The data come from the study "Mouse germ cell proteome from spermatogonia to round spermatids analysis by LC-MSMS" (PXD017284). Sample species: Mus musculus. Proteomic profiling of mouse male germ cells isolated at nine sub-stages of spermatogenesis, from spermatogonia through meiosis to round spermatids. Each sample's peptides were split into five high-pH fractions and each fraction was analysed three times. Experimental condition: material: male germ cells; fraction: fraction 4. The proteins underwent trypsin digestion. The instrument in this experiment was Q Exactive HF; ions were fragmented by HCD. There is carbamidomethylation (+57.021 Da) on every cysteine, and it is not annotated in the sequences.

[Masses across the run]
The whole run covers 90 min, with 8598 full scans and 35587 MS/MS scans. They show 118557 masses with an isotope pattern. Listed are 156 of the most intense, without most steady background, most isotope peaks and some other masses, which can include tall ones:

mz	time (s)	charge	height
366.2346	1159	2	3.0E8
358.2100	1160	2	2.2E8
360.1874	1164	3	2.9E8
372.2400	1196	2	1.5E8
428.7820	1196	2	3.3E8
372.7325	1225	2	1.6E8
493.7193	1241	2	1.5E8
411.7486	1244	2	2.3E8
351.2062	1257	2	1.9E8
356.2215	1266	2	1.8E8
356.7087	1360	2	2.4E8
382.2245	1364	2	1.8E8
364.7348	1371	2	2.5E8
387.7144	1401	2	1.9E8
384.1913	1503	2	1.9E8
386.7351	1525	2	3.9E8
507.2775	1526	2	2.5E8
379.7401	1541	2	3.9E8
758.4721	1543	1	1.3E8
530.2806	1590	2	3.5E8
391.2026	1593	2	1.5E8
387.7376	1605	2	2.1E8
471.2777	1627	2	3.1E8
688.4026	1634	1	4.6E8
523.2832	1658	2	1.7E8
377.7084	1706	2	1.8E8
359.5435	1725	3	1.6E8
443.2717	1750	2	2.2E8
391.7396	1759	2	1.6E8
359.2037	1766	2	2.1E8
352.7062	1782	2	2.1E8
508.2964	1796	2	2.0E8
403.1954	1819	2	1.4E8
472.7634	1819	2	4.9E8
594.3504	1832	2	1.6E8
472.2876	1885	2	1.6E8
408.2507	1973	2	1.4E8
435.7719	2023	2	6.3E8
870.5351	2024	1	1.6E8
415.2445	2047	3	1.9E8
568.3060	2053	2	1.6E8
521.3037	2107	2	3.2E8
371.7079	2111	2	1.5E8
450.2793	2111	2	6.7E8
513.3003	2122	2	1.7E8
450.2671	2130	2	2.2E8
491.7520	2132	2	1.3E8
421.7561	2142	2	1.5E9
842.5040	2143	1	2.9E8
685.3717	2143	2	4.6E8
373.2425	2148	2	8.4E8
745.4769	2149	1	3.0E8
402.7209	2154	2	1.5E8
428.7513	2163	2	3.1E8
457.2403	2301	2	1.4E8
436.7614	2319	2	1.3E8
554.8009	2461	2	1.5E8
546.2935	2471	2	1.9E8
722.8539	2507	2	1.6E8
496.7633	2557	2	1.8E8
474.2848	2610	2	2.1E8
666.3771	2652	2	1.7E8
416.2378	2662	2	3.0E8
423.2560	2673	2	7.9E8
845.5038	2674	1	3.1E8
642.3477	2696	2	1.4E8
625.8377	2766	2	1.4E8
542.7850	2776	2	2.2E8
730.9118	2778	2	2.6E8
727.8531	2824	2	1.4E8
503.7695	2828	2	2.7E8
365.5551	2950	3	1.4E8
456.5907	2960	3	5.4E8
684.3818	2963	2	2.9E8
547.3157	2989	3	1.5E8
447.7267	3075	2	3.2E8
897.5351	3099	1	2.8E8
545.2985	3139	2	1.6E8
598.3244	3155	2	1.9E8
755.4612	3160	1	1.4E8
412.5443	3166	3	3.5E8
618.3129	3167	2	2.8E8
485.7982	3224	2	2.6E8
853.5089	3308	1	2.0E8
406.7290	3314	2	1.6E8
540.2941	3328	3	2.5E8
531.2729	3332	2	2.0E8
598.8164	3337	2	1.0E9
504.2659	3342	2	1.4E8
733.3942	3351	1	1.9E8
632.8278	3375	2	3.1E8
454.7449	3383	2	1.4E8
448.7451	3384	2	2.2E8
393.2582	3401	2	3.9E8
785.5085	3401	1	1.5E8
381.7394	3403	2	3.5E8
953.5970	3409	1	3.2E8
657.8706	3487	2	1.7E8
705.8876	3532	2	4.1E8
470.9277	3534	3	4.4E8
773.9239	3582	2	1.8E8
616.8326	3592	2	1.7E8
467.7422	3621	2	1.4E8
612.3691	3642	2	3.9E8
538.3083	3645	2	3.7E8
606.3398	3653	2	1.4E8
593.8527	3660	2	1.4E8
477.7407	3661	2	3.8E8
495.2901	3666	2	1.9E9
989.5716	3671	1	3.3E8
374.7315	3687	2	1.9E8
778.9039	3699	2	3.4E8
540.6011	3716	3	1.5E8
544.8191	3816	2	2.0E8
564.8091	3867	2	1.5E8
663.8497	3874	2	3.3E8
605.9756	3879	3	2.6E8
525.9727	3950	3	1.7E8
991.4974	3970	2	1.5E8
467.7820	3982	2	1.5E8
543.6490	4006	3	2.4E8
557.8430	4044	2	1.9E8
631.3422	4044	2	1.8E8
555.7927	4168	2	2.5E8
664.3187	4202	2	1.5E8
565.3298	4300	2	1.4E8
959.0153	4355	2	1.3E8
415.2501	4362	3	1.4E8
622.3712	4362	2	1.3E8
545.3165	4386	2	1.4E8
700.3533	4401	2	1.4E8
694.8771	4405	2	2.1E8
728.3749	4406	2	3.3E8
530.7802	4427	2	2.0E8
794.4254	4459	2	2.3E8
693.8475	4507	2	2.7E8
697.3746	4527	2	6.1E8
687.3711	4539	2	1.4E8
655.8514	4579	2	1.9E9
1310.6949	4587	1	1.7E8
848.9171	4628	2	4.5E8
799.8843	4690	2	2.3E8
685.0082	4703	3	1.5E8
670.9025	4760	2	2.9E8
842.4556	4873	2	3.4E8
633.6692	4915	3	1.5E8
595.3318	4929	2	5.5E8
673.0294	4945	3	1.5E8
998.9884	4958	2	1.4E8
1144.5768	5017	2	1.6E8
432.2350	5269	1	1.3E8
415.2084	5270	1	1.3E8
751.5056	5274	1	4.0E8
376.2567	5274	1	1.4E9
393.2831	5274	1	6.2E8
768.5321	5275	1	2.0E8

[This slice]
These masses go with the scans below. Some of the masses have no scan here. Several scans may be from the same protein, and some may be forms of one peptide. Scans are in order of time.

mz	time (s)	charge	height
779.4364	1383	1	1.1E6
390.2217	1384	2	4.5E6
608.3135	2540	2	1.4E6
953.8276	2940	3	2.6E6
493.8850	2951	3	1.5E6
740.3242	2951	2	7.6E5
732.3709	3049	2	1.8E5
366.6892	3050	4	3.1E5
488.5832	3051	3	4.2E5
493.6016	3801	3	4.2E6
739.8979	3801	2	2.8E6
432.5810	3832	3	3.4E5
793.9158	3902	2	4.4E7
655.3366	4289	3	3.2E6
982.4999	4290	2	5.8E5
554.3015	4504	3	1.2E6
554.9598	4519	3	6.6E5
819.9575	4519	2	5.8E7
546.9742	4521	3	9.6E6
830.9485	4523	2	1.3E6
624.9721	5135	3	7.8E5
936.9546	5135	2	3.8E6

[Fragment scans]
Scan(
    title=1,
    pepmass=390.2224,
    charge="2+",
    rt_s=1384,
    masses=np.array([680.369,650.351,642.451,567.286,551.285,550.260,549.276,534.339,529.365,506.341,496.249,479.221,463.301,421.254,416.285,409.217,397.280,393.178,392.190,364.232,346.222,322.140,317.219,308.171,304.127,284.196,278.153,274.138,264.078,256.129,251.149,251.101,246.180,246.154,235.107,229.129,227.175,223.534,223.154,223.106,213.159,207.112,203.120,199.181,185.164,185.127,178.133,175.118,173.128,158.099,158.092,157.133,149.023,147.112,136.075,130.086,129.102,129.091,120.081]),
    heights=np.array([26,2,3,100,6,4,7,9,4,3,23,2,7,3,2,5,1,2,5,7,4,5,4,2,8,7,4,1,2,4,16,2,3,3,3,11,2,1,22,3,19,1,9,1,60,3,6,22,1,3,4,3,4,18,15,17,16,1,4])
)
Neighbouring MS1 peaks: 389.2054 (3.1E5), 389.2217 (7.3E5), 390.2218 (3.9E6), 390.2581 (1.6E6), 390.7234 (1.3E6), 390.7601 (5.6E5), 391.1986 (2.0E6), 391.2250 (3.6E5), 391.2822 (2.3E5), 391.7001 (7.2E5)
Best hit: VLASYAR (confidence 0.99)
From: Long-chain fatty acid transport protein 1 (Slc27a1, Q60714)
Fragment matches: 175.118 = y1, 246.154 = y2, 409.217 = y3, 496.249 = y4, 567.286 = y5, 680.369 = y6, 213.159 = b2, 284.196 = b3, 158.092 = y1-NH3, 229.129 = y2-NH3, 392.190 = y3-NH3, 479.221 = y4-NH3, 549.276 = y5-H2O, 550.260 = y5-NH3, 185.164 = a2, 157.133 = int(LA-CO), 185.127 = int(LA), 207.112 = int(YA-CO), 223.106 = int(SY-CO), 235.107 = int(YA), 251.101 = int(SY), 304.127 = int(ASY-H2O), 322.140 = int(ASY), 393.178 = int(ASYA), 136.075 = imm(Y)

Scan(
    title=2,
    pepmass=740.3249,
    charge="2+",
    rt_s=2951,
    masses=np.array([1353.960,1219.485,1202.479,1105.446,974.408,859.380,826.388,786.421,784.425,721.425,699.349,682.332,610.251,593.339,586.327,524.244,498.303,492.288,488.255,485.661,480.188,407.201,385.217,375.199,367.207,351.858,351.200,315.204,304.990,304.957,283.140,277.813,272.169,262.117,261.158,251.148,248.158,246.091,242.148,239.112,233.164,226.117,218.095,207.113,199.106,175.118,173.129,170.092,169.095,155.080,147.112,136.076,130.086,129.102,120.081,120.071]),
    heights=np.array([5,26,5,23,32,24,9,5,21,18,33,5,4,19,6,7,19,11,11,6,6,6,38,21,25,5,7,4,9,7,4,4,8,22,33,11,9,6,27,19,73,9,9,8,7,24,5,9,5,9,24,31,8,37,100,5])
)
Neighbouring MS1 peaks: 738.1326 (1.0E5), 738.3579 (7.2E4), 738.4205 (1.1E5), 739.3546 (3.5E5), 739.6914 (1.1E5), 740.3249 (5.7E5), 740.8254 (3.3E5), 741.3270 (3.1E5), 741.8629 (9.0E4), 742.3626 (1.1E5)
Best hit: LFNMDCPNHGFK (confidence 0.99)
From: Lethal(3)malignant brain tumor-like protein 2 (L3mbtl2, P59178)
Fragment matches: 147.112 = y1, 351.200 = y3, 488.255 = y4, 699.349 = y6, 859.380 = y7, 974.408 = y8, 1105.446 = y9, 1219.485 = y10, 610.251 = y10^2, 261.158 = b2, 375.199 = b3, 129.102 = y1-H2O, 130.086 = y1-NH3, 682.332 = y6-NH3, 233.164 = a2, 218.095 = int(NM-CO), 246.091 = int(NM), 262.117 = int(FN), 120.081 = imm(F)

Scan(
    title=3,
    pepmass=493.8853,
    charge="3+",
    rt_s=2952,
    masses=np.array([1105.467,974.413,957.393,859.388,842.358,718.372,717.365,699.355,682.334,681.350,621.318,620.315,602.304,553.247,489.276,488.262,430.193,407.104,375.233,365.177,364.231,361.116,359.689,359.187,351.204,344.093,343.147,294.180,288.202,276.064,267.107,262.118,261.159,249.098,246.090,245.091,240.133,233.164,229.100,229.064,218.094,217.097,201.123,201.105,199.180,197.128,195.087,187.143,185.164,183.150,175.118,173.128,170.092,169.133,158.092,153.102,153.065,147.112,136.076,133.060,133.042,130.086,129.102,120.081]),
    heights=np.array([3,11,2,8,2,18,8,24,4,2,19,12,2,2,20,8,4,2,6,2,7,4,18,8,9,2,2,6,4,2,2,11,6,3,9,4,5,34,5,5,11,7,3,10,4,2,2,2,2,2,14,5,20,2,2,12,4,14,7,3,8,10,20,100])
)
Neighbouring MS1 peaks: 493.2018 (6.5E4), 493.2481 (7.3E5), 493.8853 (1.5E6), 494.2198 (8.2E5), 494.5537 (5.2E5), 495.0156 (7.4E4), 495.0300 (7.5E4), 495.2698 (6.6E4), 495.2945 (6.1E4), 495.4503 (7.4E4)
The same neutral mass as scan 2, at another charge and at about the same time. Recurring here: scan 2's b2, y1, y3, y4, y6, y7 and y8.
Best hit: LFNMDCPNHGFK (confidence 0.99)
From: Lethal(3)malignant brain tumor-like protein 2 (L3mbtl2, P59178)
Fragment matches: 147.112 = y1, 294.180 = y2, 351.204 = y3, 488.262 = y4, 602.304 = y5, 699.355 = y6, 859.388 = y7, 430.193 = y7^2, 974.413 = y8, 261.159 = b2, 129.102 = y1-H2O, 130.086 = y1-NH3, 682.334 = y6-NH3, 842.358 = y7-NH3, 957.393 = y8-NH3, 233.164 = a2, 195.087 = int(HG), 218.094 = int(NM-CO), 246.090 = int(NM), 262.118 = int(FN), 276.064 = int(DC), 361.116 = int(NMD), 407.104 = int(MDC), 553.247 = int(PNHGF), 120.081 = imm(F), 133.042 = imm(C(cam))

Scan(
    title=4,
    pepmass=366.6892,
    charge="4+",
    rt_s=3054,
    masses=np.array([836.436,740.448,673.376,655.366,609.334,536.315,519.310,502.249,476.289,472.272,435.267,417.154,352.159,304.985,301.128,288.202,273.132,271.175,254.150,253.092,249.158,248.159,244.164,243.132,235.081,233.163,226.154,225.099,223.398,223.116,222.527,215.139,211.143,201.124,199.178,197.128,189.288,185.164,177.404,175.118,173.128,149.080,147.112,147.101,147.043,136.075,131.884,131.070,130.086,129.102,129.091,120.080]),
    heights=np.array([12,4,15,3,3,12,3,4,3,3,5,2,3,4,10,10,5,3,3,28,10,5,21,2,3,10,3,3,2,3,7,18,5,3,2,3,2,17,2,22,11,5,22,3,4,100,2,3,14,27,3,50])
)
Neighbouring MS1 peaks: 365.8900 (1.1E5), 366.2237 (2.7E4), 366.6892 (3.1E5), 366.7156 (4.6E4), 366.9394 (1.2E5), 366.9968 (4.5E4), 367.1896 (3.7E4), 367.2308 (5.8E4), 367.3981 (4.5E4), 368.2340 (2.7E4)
Best hit: YLVDHYHTFLR (confidence 0.99)
From: Transmembrane protein 254 (Tmem254, P0DN89)
Fragment matches: 175.118 = y1, 288.202 = y2, 435.267 = y3, 536.315 = y4, 673.376 = y5, 836.436 = y6, 271.175 = y2-NH3, 655.366 = y5-H2O, 249.158 = a2, 225.099 = int(DH-CO), 253.092 = int(DH), 273.132 = int(HY-CO), 301.128 = int(HY), 352.159 = int(VDH), 120.080 = imm(F), 136.075 = imm(Y)

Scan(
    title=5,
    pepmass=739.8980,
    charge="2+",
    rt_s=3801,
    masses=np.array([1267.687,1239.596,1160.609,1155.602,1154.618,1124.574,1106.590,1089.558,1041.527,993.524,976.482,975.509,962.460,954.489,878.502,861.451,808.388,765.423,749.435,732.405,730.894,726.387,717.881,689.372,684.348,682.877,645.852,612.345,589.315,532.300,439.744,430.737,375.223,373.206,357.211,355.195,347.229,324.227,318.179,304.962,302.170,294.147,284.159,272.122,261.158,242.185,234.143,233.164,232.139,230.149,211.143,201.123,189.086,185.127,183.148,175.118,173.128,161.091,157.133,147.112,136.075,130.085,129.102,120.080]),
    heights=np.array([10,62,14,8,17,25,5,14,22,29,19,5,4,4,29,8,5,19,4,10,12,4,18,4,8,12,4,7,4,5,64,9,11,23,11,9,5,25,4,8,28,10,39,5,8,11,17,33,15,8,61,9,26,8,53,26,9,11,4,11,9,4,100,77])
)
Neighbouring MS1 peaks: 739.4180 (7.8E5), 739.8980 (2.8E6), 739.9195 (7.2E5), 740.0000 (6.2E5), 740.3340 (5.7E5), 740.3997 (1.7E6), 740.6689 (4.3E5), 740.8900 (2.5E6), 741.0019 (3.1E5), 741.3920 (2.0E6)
Best hit: TSLALDESLFR(me)GR (confidence 0.85)
From: Polyadenylate-binding protein 2 (Pabpn1, Q8CCS6)
Fragment matches: 175.118 = y1, 232.139 = y2, 749.435 = y6, 375.223 = y6^2, 439.744 = y7^2, 1106.590 = y9, 589.315 = y10^2, 645.852 = y11^2, 689.372 = y12^2, 189.086 = b2, 302.170 = b3, 373.206 = b4, 532.300 = y4-NH3, 732.405 = y6-NH3, 861.451 = y7-NH3, 430.737 = y7-H2O^2, 975.509 = y8-H2O, 976.482 = y8-NH3, 1089.558 = y9-NH3, 1160.609 = y10-NH3, 284.159 = b3-H2O, 355.195 = b4-H2O, 161.091 = a2, 730.894 = p-H2O^2, 157.133 = int(LA-CO), 173.128 = int(SL-CO), 185.127 = int(LA), 201.123 = int(SL), 233.164 = int(LF-CO), 261.158 = int(LF), 120.080 = imm(F)

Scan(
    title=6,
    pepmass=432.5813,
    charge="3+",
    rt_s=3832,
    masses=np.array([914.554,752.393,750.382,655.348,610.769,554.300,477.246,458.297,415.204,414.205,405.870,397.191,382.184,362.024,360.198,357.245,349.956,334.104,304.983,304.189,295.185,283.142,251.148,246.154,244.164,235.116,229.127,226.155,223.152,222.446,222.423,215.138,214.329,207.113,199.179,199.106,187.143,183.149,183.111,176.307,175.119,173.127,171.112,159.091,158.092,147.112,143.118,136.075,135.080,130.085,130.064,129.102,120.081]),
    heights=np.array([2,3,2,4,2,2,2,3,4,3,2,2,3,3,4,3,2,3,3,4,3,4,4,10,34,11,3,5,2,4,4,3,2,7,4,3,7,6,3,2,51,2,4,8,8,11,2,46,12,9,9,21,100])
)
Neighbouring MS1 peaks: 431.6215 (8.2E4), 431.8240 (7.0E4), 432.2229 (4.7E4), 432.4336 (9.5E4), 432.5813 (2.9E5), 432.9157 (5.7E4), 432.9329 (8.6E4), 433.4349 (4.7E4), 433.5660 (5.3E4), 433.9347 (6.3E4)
Best hit: FPHLEITTLPK (confidence 0.60)
From: BCL-6 corepressor-like protein 1 (Bcorl1, A2AQH4), if the peptide is right
Fragment matches: 147.112 = y1, 244.164 = y2, 357.245 = y3, 458.297 = y4, 914.554 = y8, 382.184 = b3, 129.102 = y1-H2O, 130.085 = y1-NH3, 226.155 = y2-H2O, 360.198 = b6-H2O^2, 477.246 = int(PHLE), 120.081 = imm(F)

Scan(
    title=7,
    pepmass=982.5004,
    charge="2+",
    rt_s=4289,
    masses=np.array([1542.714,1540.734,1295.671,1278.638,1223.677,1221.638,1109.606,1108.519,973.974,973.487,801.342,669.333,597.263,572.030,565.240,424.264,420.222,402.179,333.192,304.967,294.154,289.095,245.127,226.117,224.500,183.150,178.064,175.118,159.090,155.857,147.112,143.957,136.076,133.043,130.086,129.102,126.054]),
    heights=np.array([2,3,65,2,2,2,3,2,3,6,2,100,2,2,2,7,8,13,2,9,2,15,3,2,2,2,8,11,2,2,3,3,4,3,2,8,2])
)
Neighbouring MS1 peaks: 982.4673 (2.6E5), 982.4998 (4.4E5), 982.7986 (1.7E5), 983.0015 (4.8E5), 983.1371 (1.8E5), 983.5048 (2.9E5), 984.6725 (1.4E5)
Best hit: LPGRPLQAFEADPFYSR (confidence 0.90)
From: TRAF-type zinc finger domain-containing protein 1 (Trafd1, Q3UDK1)
Fragment matches: 175.118 = y1, 669.333 = y5, 1540.734 = y13, 424.264 = b4, 1109.606 = b10, 1295.671 = b12, 245.127 = y2-NH3, 1278.638 = b12-NH3, 183.150 = a2, 973.487 = p-H2O^2, 136.076 = imm(Y)

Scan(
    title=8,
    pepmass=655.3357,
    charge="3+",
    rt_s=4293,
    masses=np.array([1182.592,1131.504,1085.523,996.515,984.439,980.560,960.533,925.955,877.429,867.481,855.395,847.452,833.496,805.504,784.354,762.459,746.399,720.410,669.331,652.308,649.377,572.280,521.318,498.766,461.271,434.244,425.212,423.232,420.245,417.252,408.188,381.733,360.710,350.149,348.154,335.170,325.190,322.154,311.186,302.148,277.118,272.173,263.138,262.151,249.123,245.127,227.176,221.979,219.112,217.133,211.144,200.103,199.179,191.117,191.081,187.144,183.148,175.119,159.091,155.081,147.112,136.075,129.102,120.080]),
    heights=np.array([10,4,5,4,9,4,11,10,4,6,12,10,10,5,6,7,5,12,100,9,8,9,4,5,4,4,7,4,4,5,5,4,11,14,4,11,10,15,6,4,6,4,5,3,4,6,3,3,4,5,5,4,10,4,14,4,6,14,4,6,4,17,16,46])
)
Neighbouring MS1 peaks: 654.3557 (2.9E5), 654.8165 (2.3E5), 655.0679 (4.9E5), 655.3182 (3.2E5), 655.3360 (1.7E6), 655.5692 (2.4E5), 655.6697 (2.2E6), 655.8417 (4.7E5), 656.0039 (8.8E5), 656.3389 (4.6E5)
Best hit: LPGRPLQAFEADPFYSR (confidence 0.98)
From: TRAF-type zinc finger domain-containing protein 1 (Trafd1, Q3UDK1)
Fragment matches: 175.119 = y1, 262.151 = y2, 425.212 = y3, 572.280 = y4, 669.331 = y5, 335.170 = y5^2, 784.354 = y6, 855.395 = y7, 984.439 = y8, 1131.504 = y9, 877.429 = y15^2, 925.955 = y16^2, 211.144 = b2, 521.318 = b5, 762.459 = b7, 381.733 = b7^2, 833.496 = b8, 417.252 = b8^2, 980.560 = b9, 408.188 = y3-NH3, 652.308 = y5-NH3, 183.148 = a2, 805.504 = a8, 155.081 = int(PG), 191.117 = int(AF-CO), 200.103 = int(QA), 217.133 = int(PF-CO), 219.112 = int(AF), 245.127 = int(PF), 249.123 = int(FE-CO), 277.118 = int(FE), 348.154 = int(AFE), 649.377 = int(PGRPLQ), 120.080 = imm(F), 136.075 = imm(Y)
Probable co-eluting peptide: YWITGLDSNLK, 2+, precursor 655.34. Ions: 147.112 = y1, 350.149 = b2, 461.271 = y4, 746.399 = y7, 847.452 = y8, 960.533 = y9

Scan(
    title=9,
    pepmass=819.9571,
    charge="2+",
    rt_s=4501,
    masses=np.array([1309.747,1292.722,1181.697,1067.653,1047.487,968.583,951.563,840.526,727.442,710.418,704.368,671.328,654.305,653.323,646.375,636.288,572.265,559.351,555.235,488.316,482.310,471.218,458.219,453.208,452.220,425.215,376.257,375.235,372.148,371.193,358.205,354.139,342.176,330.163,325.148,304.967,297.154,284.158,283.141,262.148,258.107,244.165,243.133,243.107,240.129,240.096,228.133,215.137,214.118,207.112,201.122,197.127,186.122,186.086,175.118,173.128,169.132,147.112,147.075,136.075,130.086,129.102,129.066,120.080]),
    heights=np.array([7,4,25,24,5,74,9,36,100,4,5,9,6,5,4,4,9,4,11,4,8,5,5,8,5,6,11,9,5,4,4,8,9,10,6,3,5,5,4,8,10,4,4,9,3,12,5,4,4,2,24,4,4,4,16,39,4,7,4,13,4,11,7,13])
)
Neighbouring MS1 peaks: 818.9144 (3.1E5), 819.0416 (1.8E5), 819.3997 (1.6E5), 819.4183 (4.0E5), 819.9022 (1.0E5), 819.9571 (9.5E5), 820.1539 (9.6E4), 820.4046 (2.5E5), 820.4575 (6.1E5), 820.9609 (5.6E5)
Best hit: SLEQNVQLPAALLSR (confidence 0.99)
From: DNA replication licensing factor MCM7 (Mcm7, Q61881)
Fragment matches: 175.118 = y1, 262.148 = y2, 375.235 = y3, 488.316 = y4, 559.351 = y5, 727.442 = y7, 840.526 = y8, 968.583 = y9, 1067.653 = y10, 1181.697 = y11, 1309.747 = y12, 201.122 = b2, 330.163 = b3, 458.219 = b4, 572.265 = b5, 671.328 = b6, 358.205 = y3-NH3, 710.418 = y7-NH3, 951.563 = y9-NH3, 1292.722 = y12-NH3, 646.375 = y12-H2O^2, 555.235 = b5-NH3, 653.323 = b6-H2O, 654.305 = b6-NH3, 173.128 = a2, 186.122 = int(NV-CO), 214.118 = int(NV), 215.137 = int(LE-CO), 228.133 = int(VQ), 240.096 = int(EQ-H2O), 243.107 = int(QN), 243.133 = int(LE), 258.107 = int(EQ), 342.176 = int(QNV), 354.139 = int(EQN-H2O), 371.193 = int(LEQ), 372.148 = int(EQN), 471.218 = int(EQNV)

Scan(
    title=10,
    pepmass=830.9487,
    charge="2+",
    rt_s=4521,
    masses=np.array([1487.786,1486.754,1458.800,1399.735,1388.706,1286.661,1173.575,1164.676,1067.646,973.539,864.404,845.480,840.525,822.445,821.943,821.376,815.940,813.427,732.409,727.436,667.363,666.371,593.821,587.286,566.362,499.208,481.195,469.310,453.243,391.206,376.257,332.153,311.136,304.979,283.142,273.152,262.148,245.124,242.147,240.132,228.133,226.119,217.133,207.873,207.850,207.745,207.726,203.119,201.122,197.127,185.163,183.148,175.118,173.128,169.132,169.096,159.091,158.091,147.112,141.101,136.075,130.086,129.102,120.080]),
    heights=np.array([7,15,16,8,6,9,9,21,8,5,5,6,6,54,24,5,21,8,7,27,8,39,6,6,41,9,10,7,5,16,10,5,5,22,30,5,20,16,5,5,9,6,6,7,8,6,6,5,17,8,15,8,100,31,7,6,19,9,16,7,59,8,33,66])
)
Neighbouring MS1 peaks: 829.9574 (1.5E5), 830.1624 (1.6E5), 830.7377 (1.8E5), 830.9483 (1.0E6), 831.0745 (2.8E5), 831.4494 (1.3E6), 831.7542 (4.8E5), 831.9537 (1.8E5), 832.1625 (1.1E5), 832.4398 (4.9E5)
Relative to scan 9, this peptide measures about 21.98 Da heavier. Shared peaks include scan 9's b2, y1, y2, y7, y8 and y10.
Best hit: SLEQNVQLPAALLSR, carrying a sodium ion in place of a proton (+21.982 Da) at an undetermined site (confidence 0.90)
From: DNA replication licensing factor MCM7 (Mcm7, Q61881)
Fragment matches: 175.118 = y1, 262.148 = y2, 727.436 = y7, 840.525 = y8, 1067.646 = y10, 201.122 = b2, 821.376 = b7, 1173.575 = b11, 1286.661 = b12, 1399.735 = b13, 1486.754 = b14, 158.091 = y1-NH3, 245.124 = y2-NH3, 1164.676 = y11-NH3, 173.128 = a2, 821.943 = p-H2O^2, 822.445 = p-NH3^2, 240.132 = int(PAA)

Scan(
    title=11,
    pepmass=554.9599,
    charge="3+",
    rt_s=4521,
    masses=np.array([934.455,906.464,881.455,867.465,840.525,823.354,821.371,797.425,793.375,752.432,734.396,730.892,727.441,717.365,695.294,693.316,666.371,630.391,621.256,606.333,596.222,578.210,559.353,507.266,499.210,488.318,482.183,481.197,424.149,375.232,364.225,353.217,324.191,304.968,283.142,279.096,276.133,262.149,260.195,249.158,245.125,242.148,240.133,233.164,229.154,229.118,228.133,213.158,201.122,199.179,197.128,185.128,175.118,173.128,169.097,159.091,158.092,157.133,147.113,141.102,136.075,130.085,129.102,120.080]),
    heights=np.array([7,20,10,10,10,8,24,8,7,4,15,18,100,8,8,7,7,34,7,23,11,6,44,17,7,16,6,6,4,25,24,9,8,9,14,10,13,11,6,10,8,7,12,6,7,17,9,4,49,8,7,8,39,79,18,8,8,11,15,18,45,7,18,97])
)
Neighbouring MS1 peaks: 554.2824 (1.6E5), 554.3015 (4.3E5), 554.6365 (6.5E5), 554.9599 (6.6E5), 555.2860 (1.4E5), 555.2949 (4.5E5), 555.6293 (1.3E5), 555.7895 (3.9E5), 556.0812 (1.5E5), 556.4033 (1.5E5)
Compared with scan 9, the neutral mass is about 23.96 Da heavier. The peaks in common include scan 9's b2, y1, y2, y3, y4, y5, y7 and y8. Shifted by that mass: scan 9's b4 to 482.183, b5 to 596.222, b6 to 695.294.
Best hit: SLEQNVQLPAALLSR with an aluminium ion in place of three protons (+23.958 Da); the site is not settled (confidence 0.90)
From: DNA replication licensing factor MCM7 (Mcm7, Q61881)
Fragment matches: 175.118 = y1, 262.149 = y2, 375.232 = y3, 488.318 = y4, 559.353 = y5, 630.391 = y6, 727.441 = y7, 364.225 = y7^2, 840.525 = y8, 201.122 = b2, 482.183 = b4, 596.222 = b5, 695.294 = b6, 823.354 = b7, 158.092 = y1-NH3, 245.125 = y2-NH3, 578.210 = b5-H2O, 173.128 = a2, 141.102 = int(PA-CO), 157.133 = int(AL-CO), 169.097 = int(PA), 185.128 = int(AL), 228.133 = int(VQ), 240.133 = int(PAA), 242.148 = int(QL), 353.217 = int(LPAA)

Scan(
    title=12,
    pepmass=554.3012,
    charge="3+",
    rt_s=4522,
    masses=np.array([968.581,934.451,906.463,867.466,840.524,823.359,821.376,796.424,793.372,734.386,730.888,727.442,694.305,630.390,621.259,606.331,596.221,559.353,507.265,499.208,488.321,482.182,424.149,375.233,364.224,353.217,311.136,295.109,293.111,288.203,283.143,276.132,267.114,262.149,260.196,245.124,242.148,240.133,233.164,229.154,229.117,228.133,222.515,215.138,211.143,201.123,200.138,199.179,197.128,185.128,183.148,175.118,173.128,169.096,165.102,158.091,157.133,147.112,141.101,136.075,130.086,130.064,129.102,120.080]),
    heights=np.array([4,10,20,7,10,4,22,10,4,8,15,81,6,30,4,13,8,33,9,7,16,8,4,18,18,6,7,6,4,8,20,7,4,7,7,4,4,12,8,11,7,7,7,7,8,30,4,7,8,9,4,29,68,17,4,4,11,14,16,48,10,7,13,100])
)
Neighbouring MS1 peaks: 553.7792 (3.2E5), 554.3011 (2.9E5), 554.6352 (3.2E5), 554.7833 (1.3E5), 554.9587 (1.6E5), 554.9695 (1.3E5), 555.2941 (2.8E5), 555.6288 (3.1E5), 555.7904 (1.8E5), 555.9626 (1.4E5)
Same neutral mass as scan 10, in a different charge state and at about the same time. The peaks in common include that scan's b2, b7, y1, y2, y7 and y8.
Best hit: SLEQNVQLPAALLSR with a sodium ion in place of a proton (+21.982 Da) (unlocalised) (confidence 0.90)
From: DNA replication licensing factor MCM7 (Mcm7, Q61881)
Fragment matches: 175.118 = y1, 262.149 = y2, 375.233 = y3, 488.321 = y4, 559.353 = y5, 630.390 = y6, 727.442 = y7, 364.224 = y7^2, 840.524 = y8, 968.581 = y9, 730.888 = y13^2, 201.123 = b2, 821.376 = b7, 934.451 = b8, 158.091 = y1-NH3, 245.124 = y2-NH3, 173.128 = a2, 793.372 = a7, 906.463 = a8, 141.101 = int(PA-CO), 157.133 = int(AL-CO), 169.096 = int(PA), 183.148 = int(LP-CO), 185.128 = int(AL), 200.138 = int(VQ-CO), 211.143 = int(LP), 228.133 = int(VQ), 240.133 = int(PAA), 242.148 = int(QL), 353.217 = int(LPAA)

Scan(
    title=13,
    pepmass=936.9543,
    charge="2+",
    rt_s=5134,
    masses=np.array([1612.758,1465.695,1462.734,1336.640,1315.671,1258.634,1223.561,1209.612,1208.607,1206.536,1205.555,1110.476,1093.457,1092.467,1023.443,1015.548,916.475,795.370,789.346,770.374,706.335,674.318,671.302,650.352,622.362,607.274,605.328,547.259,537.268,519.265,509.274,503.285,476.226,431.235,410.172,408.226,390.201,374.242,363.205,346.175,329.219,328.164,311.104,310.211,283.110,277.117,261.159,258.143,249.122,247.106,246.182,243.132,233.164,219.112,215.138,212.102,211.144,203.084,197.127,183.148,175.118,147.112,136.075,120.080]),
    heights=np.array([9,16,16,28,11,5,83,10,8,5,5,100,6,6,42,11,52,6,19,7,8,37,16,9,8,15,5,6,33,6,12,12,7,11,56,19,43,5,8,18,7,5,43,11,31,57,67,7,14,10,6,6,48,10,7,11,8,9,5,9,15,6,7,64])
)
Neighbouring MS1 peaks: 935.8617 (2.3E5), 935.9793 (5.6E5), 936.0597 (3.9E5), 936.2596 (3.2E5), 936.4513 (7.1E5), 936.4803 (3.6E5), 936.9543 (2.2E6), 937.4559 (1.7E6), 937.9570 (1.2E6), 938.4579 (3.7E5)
Best hit: FLFEILSSFDNEQQR (confidence 0.99)
From: E3 ubiquitin-protein ligase TRIP12 (Trip12, G5E870)
Fragment matches: 175.118 = y1, 431.235 = y3, 674.318 = y5, 789.346 = y6, 1023.443 = y8, 1110.476 = y9, 1223.561 = y10, 1336.640 = y11, 1465.695 = y12, 1612.758 = y13, 261.159 = b2, 408.226 = b3, 537.268 = b4, 650.352 = b5, 1092.467 = y9-H2O, 1093.457 = y9-NH3, 1205.555 = y10-H2O, 1206.536 = y10-NH3, 233.164 = a2, 509.274 = a4, 215.138 = int(EI-CO), 243.132 = int(EI), 249.122 = int(FE-CO), 277.117 = int(FE), 390.201 = int(LFE), 503.285 = int(LFEI), 120.080 = imm(F)

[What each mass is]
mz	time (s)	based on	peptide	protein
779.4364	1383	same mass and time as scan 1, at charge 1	VLASYAR	Slc27a1
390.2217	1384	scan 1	VLASYAR	Slc27a1
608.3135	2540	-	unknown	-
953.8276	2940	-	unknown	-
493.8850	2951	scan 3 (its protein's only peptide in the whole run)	LFNMDCPNHGFK	L3mbtl2 (rests on one peptide)
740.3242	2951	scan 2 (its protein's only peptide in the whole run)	LFNMDCPNHGFK	L3mbtl2 (rests on one peptide)
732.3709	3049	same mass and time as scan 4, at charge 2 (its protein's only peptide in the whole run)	YLVDHYHTFLR	Tmem254 (rests on one peptide)
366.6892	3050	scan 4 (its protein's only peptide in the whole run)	YLVDHYHTFLR	Tmem254 (rests on one peptide)
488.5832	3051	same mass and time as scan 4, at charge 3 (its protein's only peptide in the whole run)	YLVDHYHTFLR	Tmem254 (rests on one peptide)
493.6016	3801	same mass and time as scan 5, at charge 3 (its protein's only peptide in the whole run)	TSLALDESLFR(me)GR	Pabpn1 (rests on one peptide)
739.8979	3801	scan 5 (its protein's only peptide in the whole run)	TSLALDESLFR(me)GR	Pabpn1 (rests on one peptide)
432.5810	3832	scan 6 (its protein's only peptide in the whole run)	FPHLEITTLPK (uncertain)	Bcorl1, if the peptide is right (rests on one peptide)
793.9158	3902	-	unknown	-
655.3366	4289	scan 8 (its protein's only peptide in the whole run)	LPGRPLQAFEADPFYSR	Trafd1 (rests on one peptide)
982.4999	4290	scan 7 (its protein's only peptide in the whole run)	LPGRPLQAFEADPFYSR	Trafd1 (rests on one peptide)
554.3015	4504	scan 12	SLEQNVQLPAALLSR plus a sodium ion in place of a proton (+21.982 Da), site not determined	Mcm7
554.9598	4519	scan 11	SLEQNVQLPAALLSR with an aluminium ion in place of three protons (+23.958 Da) (unlocalised)	Mcm7
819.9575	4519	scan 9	SLEQNVQLPAALLSR	Mcm7
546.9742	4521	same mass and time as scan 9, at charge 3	SLEQNVQLPAALLSR	Mcm7
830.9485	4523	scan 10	SLEQNVQLPAALLSR and a sodium ion in place of a proton (+21.982 Da), position not fixed by the fragments	Mcm7
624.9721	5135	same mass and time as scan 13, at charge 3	FLFEILSSFDNEQQR	Trip12
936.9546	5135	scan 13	FLFEILSSFDNEQQR	Trip12